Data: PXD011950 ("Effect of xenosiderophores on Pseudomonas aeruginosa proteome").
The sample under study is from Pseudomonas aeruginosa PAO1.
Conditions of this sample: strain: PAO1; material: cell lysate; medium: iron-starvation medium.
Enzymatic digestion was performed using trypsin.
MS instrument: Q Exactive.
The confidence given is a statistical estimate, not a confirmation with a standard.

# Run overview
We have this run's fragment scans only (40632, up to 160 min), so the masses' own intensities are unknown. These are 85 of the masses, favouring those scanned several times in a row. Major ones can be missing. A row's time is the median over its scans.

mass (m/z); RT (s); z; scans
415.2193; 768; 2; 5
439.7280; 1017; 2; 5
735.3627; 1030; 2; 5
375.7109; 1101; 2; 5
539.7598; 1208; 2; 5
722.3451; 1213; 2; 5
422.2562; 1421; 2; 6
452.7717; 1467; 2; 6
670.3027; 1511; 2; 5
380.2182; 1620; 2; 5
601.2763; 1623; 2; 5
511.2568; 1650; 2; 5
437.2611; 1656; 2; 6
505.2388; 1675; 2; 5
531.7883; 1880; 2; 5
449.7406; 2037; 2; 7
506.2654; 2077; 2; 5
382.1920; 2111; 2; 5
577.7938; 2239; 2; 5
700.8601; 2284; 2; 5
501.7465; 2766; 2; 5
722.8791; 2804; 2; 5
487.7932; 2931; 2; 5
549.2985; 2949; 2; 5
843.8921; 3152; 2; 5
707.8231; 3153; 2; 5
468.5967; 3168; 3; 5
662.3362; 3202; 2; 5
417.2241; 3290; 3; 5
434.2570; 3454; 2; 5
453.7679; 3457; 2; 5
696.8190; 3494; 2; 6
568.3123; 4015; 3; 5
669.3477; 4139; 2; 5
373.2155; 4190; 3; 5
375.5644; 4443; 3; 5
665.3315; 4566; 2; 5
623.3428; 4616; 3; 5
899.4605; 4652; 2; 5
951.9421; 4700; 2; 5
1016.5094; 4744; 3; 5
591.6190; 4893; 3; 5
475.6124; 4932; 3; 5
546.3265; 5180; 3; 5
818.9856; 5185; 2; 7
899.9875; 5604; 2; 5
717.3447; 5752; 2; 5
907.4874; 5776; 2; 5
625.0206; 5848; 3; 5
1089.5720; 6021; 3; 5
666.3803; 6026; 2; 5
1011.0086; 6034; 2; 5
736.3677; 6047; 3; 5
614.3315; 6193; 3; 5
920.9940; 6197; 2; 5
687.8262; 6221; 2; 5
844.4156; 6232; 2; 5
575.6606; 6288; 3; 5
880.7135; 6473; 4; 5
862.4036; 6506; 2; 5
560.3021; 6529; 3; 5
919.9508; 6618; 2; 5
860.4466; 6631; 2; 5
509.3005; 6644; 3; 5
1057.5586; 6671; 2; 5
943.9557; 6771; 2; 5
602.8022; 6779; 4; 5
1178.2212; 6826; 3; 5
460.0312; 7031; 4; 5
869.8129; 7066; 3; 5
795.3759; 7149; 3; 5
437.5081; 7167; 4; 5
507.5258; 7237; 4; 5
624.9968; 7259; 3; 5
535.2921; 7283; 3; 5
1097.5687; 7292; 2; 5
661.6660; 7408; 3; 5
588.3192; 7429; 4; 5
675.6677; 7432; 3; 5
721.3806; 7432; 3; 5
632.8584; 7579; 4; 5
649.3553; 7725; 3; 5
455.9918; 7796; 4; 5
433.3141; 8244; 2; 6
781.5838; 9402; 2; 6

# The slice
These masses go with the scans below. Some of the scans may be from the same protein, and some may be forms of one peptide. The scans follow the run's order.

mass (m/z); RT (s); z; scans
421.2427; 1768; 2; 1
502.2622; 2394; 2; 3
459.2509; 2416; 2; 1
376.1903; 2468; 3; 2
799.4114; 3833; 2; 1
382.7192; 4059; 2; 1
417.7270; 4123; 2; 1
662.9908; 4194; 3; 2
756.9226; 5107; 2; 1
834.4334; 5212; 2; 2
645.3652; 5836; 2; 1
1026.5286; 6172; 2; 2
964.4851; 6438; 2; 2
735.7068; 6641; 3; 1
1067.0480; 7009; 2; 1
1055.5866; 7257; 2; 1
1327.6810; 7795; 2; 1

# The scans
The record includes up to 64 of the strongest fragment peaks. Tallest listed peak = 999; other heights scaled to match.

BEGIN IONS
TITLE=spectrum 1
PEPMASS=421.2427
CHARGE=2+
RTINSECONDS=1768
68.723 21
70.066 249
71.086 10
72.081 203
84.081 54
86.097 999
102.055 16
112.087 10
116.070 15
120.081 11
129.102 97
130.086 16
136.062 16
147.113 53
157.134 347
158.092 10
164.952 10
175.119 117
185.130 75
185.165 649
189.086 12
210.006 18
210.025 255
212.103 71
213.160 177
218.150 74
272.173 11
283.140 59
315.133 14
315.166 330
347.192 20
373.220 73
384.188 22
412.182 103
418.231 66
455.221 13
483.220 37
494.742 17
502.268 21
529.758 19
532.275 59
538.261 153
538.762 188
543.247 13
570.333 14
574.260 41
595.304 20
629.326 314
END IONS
Peak annotations: 147.113 y1; 218.150 y2; 347.192 y3; 418.231 y4; 532.275 y5; 629.326 y6; 315.166 y6++; 213.160 b2; 129.102 y1-H2O; 130.086 y1-NH3; 185.165 a2; 212.103 PN internal; 283.140 PNA internal; 315.133 NAE internal; 412.182 PNAE internal; 483.220 PNAEA internal; 70.066 imm(P); 72.081 imm(V); 84.081 imm(K-NH3); 86.097 imm(L/I); 102.055 imm(E)
Peptide candidates:
#1 IVPNAEAK | high, 99%

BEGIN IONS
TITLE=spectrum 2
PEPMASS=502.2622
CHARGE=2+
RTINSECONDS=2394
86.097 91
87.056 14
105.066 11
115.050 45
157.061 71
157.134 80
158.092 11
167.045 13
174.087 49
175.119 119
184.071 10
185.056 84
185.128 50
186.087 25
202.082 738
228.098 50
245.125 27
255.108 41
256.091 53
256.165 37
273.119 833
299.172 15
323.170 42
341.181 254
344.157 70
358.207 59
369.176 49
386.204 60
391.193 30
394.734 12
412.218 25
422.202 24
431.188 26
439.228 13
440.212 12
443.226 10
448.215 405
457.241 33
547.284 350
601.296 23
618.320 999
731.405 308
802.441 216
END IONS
Peak annotations: 175.119 y1; 391.193 y3; 731.405 y7; 186.087 b2; 273.119 b3; 443.226 b5; 255.108 b3-H2O; 256.091 b3-NH3; 158.092 a2; 245.125 a3; 386.204 QSVA internal; 86.097 imm(L/I)
Peptide candidates:
#1 GQSVAGLSER | medium, 70%
#2 GQSVALGSER | very low, 20%
The peaks leave doubt about the order of one residue pair.

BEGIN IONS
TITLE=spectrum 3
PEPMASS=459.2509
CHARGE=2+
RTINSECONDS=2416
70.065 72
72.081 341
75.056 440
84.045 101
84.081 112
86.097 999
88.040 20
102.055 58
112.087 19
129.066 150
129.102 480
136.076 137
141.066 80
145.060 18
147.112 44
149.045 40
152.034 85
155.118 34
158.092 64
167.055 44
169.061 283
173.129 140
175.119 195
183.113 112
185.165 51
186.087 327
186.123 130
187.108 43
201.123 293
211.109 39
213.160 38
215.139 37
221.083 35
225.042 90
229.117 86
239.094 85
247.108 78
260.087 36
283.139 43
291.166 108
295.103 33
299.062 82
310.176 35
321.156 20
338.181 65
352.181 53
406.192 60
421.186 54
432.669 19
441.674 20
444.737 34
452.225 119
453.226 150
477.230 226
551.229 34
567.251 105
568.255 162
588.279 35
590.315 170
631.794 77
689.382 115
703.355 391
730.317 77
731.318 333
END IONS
Peak annotations: 147.112 y1; 291.166 y3; 406.192 y4; 477.230 y5; 590.315 y6; 689.382 y7; 229.117 b2; 129.102 y1-H2O; 211.109 b2-H2O; 310.176 b3-H2O; 102.055 a1; 201.123 a2; 260.087 DGS internal; 72.081 imm(V); 84.045 imm(E-H2O); 84.081 imm(K-NH3); 86.097 imm(L/I); 88.040 imm(D)
Peptide candidates:
#1 EVVLADGSK | high, 99%

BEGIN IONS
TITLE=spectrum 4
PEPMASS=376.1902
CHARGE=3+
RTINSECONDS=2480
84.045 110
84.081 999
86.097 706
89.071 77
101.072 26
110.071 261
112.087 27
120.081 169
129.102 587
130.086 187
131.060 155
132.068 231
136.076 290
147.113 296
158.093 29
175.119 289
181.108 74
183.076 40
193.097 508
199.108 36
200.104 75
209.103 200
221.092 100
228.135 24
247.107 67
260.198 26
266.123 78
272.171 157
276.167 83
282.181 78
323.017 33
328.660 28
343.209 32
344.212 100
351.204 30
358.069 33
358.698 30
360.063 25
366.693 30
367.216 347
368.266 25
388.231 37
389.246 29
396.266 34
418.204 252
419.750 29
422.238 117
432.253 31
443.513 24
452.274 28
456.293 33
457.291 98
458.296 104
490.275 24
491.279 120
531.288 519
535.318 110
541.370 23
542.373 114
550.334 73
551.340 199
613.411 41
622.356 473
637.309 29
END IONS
Peak annotations: no ion series assigned
Peptide candidates: unassigned

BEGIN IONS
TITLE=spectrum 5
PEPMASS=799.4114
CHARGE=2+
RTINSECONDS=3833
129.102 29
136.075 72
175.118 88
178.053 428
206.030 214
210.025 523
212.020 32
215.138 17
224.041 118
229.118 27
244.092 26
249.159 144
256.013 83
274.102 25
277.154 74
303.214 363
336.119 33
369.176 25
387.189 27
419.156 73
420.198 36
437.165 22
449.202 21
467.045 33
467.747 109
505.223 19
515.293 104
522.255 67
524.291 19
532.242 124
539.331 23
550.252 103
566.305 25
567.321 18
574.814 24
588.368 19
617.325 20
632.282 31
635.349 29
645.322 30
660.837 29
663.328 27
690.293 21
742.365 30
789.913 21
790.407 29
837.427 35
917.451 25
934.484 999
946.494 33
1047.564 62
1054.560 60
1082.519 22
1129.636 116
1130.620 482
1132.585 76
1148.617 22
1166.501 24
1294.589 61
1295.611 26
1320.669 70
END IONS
Peak annotations: no ion series assigned
Peptide candidates: unidentified
Several fragments fit a peptide of similar m/z: IYGDTIPGHQPDKR (2+), giving 175.118 y1; 277.154 b2; 303.214 y2; 449.202 b4; 515.293 y4; 550.252 b5; 837.427 y7; 934.484 y8; 1047.564 y9; 1082.519 b10; 1148.617 y10; 1320.669 y12

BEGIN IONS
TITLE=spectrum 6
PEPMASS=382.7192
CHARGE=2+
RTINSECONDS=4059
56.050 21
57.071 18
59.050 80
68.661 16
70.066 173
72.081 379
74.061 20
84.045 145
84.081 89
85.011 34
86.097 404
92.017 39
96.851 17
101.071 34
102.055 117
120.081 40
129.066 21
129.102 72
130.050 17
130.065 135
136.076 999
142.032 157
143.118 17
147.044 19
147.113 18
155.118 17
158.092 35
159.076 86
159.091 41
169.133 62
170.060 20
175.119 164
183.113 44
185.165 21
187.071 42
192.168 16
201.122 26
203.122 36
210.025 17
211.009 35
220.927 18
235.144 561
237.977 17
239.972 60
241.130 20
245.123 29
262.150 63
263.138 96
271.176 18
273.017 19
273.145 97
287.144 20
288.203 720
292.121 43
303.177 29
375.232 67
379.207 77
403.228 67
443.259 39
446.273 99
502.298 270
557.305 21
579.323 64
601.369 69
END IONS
Peak annotations: no ion series assigned
Peptide candidates: unknown

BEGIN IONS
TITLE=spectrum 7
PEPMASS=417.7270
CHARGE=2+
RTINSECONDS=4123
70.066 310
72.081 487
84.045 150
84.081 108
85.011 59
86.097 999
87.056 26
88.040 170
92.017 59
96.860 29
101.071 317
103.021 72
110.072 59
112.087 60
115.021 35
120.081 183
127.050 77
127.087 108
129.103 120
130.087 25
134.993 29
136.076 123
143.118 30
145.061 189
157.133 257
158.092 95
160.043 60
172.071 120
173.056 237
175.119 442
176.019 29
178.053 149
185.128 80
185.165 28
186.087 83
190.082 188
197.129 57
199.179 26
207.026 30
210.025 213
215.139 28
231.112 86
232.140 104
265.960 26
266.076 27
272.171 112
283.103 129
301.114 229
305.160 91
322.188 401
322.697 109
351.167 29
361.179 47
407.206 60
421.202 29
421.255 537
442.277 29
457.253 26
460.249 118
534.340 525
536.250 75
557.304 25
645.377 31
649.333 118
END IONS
Peak annotations: 175.119 y1; 322.188 y2; 421.255 y3; 534.340 y4; 173.056 b2; 301.114 b3; 158.092 y1-NH3; 305.160 y2-NH3; 645.377 y5-NH3; 283.103 b3-H2O; 88.040 a1; 145.061 a2; 186.087 GQ internal; 72.081 imm(V); 84.045 imm(Q-NH3); 86.097 imm(L/I); 101.071 imm(Q); 112.087 imm(R-NH3); 120.081 imm(F)
Peptide candidates:
#1 DGQLVFR | high, 99%

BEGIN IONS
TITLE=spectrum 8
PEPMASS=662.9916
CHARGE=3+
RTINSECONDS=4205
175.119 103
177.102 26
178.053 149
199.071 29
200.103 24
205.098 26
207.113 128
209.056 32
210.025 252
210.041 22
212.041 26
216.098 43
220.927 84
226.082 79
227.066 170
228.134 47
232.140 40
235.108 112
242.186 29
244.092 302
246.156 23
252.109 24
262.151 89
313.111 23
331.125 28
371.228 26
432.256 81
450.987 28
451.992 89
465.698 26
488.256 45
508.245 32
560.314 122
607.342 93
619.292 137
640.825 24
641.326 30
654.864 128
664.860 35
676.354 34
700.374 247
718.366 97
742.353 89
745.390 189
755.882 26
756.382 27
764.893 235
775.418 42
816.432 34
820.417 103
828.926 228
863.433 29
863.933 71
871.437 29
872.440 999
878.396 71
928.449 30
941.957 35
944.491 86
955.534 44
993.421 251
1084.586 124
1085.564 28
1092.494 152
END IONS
Peak annotations: 175.119 y1; 262.151 y2; 432.256 y4; 560.314 y5; 745.390 y7; 816.432 y8; 944.491 y10; 607.342 y12++; 664.860 y13++; 700.374 y14++; 764.893 y15++; 828.926 y16++; 872.440 y17++; 244.092 b2; 331.125 b3; 465.698 b8++; 755.882 y15-H2O++; 756.382 y15-NH3++; 820.417 y16-NH3++; 863.433 y17-H2O++; 863.933 y17-NH3++; 226.082 b2-H2O; 227.066 b2-NH3; 313.111 b3-H2O; 216.098 a2; 200.103 QA internal
Peptide candidates:
#1 DQSQEADRLAGAGQQAVSR | high, 99%

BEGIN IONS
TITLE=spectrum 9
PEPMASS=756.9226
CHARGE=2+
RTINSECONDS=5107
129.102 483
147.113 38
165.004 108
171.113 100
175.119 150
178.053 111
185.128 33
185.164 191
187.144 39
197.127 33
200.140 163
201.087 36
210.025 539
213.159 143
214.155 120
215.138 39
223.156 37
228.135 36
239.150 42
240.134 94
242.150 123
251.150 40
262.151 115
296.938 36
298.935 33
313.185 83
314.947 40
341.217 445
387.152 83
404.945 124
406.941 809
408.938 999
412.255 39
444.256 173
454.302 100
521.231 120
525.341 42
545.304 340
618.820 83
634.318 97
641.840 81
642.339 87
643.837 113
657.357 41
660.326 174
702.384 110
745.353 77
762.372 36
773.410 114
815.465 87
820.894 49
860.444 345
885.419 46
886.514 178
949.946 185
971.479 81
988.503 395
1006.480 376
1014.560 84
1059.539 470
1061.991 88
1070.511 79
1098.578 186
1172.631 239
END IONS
Peak annotations: 175.119 y1; 444.256 y4; 545.304 y5; 660.326 y6; 773.410 y7; 860.444 y8; 988.503 y9; 1059.539 y10; 1172.631 y11; 213.159 b2; 341.217 b3; 454.302 b4; 525.341 b5; 971.479 y9-NH3; 641.840 y12-H2O++; 642.339 y12-NH3++; 185.164 a2; 313.185 QLA internal; 412.255 VQLA internal
Peptide candidates:
#1 LVQLAQSLDTPTAR | high, 99%

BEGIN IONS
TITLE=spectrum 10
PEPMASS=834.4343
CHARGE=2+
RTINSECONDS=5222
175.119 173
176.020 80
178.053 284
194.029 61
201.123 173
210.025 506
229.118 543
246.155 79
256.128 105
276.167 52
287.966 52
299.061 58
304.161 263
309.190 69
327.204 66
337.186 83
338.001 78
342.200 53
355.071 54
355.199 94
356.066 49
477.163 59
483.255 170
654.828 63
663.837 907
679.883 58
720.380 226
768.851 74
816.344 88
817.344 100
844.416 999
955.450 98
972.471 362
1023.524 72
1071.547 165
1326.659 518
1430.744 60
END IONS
Peak annotations: no ion series assigned
Peptide candidates: no reliable match

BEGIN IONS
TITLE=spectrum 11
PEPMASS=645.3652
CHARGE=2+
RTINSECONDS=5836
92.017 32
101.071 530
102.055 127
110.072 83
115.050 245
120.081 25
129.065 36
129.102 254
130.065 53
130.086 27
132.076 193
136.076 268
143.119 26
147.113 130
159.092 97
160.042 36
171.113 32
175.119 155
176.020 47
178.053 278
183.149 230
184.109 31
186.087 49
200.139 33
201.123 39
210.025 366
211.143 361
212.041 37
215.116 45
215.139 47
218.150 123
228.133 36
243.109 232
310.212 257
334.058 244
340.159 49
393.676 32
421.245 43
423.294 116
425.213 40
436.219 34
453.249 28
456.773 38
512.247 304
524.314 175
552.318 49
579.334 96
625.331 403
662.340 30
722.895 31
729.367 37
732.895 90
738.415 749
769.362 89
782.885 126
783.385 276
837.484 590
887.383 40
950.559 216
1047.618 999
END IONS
Peak annotations: 175.119 y1; 425.213 y3; 512.247 y4; 625.331 y5; 738.415 y6; 837.484 y7; 950.559 y8; 1047.618 y9; 524.314 y9++; 115.050 b2; 243.109 b3; 340.159 b4; 453.249 b5; 552.318 b6; 579.334 y10-H2O++; 436.219 b5-NH3; 215.116 a3; 183.149 PL-CO internal; 186.087 GQ internal; 201.123 IS internal; 211.143 PL internal; 310.212 PLV internal; 423.294 PLVL internal; 101.071 imm(Q); 136.076 imm(Y)
Peptide candidates:
#1 GGQPLVLISSYR | high, 99%

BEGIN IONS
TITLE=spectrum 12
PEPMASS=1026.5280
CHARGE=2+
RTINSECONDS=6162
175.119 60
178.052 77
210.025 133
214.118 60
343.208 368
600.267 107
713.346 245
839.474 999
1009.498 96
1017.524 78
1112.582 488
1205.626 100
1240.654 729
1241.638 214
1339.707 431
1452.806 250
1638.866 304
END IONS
Peak annotations: 175.119 y1; 343.208 y3; 839.474 y9; 1112.582 y11; 1240.654 y12; 1339.707 y13; 1452.806 y14; 1638.866 y16; 214.118 b3; 600.267 b7; 713.346 b8; 1009.498 b11-H2O; 1017.524 precursor-H2O++
Peptide candidates:
#1 AAAAEGELVQSWPAGSALPAR | fairly high, 90%

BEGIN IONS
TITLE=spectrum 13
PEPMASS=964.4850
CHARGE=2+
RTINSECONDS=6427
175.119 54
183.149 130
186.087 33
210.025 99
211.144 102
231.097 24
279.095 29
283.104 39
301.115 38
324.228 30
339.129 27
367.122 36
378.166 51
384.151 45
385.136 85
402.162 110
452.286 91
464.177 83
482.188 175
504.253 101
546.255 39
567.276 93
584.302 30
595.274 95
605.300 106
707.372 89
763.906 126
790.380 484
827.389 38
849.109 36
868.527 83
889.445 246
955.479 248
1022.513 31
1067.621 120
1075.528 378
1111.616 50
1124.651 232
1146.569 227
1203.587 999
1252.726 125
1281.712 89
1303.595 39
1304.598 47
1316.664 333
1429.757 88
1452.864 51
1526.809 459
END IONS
Peak annotations: 175.119 y1; 504.253 y5; 605.300 y6; 790.380 y8; 889.445 y9; 1075.528 y10; 1146.569 y11; 1203.587 y12; 1316.664 y13; 1429.757 y14; 1526.809 y15; 763.906 y15++; 186.087 b2; 301.115 b3; 402.162 b4; 283.104 b3-H2O; 384.151 b4-H2O; 385.136 b4-NH3; 482.188 b5-NH3; 595.274 b6-NH3; 707.372 b7-H2O; 955.479 precursor-H2O++; 183.149 PL-CO internal; 211.144 PL internal; 324.228 PLL internal; 452.286 PLLGA internal
Peptide candidates:
#1 QGDTPLLGAWVGQTGSGQR | high, 99%

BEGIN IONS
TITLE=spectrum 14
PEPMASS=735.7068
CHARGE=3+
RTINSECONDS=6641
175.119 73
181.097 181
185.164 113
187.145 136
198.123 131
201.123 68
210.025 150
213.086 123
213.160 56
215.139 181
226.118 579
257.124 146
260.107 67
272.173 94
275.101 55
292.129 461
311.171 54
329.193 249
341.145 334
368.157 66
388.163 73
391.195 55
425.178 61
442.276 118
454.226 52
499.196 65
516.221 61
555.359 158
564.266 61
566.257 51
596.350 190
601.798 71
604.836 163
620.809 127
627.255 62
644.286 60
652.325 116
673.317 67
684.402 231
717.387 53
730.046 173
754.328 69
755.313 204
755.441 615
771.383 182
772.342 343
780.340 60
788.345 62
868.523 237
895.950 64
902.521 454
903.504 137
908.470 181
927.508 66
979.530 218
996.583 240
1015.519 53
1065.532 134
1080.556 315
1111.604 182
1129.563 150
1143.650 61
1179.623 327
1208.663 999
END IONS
Peak annotations: 175.119 y1; 272.173 y2; 329.193 y3; 442.276 y4; 555.359 y5; 684.402 y6; 755.441 y7; 868.523 y8; 996.583 y9; 1111.604 y10; 1208.663 y11; 604.836 y11++; 717.387 y13++; 260.107 b2; 388.163 b3; 516.221 b4; 644.286 b5; 772.342 b7; 499.196 b4-NH3; 627.255 b5-NH3; 754.328 b7-H2O; 755.313 b7-NH3; 198.123 PQ-CO internal; 213.086 PD internal; 226.118 PQ internal; 257.124 QQ internal; 341.145 QPD internal; 454.226 PDQL internal; 566.257 PQPDQ internal
Peptide candidates:
#1 MQQQQGAPQPDQLAEILGPR | high, 99%

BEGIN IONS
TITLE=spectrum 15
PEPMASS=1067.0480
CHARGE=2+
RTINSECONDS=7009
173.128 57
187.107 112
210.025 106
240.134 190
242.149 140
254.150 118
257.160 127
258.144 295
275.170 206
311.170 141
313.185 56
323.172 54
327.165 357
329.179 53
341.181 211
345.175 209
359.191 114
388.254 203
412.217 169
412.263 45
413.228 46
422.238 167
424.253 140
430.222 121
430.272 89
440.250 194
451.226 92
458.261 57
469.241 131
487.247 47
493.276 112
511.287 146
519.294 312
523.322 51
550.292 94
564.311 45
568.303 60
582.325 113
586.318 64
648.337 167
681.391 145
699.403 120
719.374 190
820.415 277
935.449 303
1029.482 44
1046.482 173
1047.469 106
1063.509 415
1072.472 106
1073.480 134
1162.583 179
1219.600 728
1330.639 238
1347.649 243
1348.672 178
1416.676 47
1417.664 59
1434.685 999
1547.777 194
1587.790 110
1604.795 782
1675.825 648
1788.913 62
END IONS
Peak annotations: 275.170 y2; 388.254 y3; 519.294 y4; 648.337 y5; 719.374 y6; 820.415 y7; 935.449 y8; 1063.509 y9; 1162.583 y10; 1219.600 y11; 1347.649 y12; 1434.685 y13; 1547.777 y14; 1604.795 y15; 1675.825 y16; 1788.913 y17; 187.107 b2; 258.144 b3; 345.175 b4; 458.261 b5; 586.318 b7; 699.403 b8; 257.160 y2-H2O; 1046.482 y9-NH3; 1330.639 y12-NH3; 1416.676 y13-H2O; 1417.664 y13-NH3; 240.134 b3-H2O; 327.165 b4-H2O; 440.250 b5-H2O; 511.287 b6-H2O; 568.303 b7-H2O; 681.391 b8-H2O; 242.149 IQ internal; 311.170 LSQ-H2O internal; 329.179 LSQ internal; 359.191 SASI internal
Peptide candidates:
#1 VSASIAGLSQGVQDTAEMIQK | high, 99%

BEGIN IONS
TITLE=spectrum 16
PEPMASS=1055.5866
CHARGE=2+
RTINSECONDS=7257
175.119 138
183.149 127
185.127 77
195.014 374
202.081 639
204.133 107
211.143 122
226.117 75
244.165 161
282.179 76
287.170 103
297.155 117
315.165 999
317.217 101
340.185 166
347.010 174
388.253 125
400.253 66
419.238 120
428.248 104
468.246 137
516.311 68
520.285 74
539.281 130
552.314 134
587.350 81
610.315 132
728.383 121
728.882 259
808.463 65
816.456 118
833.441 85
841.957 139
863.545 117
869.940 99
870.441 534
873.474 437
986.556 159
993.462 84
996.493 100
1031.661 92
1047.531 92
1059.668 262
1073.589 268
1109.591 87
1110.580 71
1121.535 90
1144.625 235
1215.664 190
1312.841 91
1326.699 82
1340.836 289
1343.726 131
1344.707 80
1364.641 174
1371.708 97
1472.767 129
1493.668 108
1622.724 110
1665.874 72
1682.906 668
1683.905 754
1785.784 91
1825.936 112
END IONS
Peak annotations: 204.133 y2; 317.217 y3; 388.253 y4; 516.311 y5; 587.350 y6; 816.456 y9; 873.474 y10; 986.556 y11; 1073.589 y12; 1144.625 y13; 1215.664 y14; 1343.726 y15; 1472.767 y16; 1682.906 y18; 841.957 y18++; 202.081 b2; 315.165 b3; 428.248 b4; 1326.699 y15-NH3; 728.383 y16-NH3++; 1665.874 y18-NH3; 833.441 y18-NH3++; 297.155 b3-H2O; 287.170 a3; 400.253 a4; 183.149 LP-CO internal; 185.127 AL internal; 211.143 LP internal; 340.185 PLE internal; 468.246 PLEQ internal; 539.281 PLEQA internal; 610.315 PLEQAA internal; 1683.905 y18 isotope
Peptide candidates:
#1 SNLLPLEQAASLGGTAAQALGK | fairly high, 90%

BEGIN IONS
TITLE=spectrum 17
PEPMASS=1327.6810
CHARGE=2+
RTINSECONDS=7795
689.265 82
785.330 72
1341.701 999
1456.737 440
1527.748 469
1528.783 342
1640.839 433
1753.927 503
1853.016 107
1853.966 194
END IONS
Peak annotations: 1341.701 y12; 1456.737 y13; 1527.748 y14; 1640.839 y15; 1753.927 y16; 1853.016 y17; 689.265 b7; 785.330 b8-NH3
Peptide candidates:
#1 ADESTNALVLLADPDTVNALEDIVR | fairly high, 90%

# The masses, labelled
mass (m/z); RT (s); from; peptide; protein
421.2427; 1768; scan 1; IVPNAEAK; xcpQ
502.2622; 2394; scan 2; GQSVAGLSER (uncertain); CYTH domain-containing protein (Q9HTY1), if the peptide is right
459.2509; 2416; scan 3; EVVLADGSK; Probable transmembrane sensor (Q9I443)
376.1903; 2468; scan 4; unassigned; -
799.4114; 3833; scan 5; unassigned; -
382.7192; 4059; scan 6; unassigned; -
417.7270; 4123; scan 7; DGQLVFR; Probable transmembrane sensor (Q9I443)
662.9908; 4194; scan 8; DQSQEADRLAGAGQQAVSR; Probable chemotaxis transducer (Q9HZX9)
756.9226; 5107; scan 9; LVQLAQSLDTPTAR; xcpQ
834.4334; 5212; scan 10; unassigned; -
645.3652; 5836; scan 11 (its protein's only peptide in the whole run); GGQPLVLISSYR; N-acetyltransferase domain-containing protein (Q9I2G1) (rests on one peptide)
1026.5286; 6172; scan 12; AAAAEGELVQSWPAGSALPAR; Probable chemotaxis transducer (Q9HZX9)
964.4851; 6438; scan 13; QGDTPLLGAWVGQTGSGQR; Probable chemotaxis transducer (Q9HZX9)
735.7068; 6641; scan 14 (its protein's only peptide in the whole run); MQQQQGAPQPDQLAEILGPR; dsbG (rests on one peptide)
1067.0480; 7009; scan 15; VSASIAGLSQGVQDTAEMIQK; Probable chemotaxis transducer (Q9HZX9)
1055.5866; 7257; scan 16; SNLLPLEQAASLGGTAAQALGK; Probable chemotaxis transducer (Q9HZX9)
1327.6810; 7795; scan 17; ADESTNALVLLADPDTVNALEDIVR; xcpQ

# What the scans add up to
- Scans 1, 9 and 17: 3 peptides of Secretin XcpQ (xcpQ, P35818). These scans cover residues 124-131, 264-277 and 328-352 of its 658 residues.
- Scans 3 and 7: 2 peptides of Probable transmembrane sensor (PA1301, Q9I443). These scans cover residues 128-136 and 253-259 of its 327 residues.
- Scans 8, 12, 13, 15 and 16: 5 peptides of Probable chemotaxis transducer (PA2867, Q9HZX9). These scans cover residues 47-89, 101-119 and 273-312 of its 490 residues.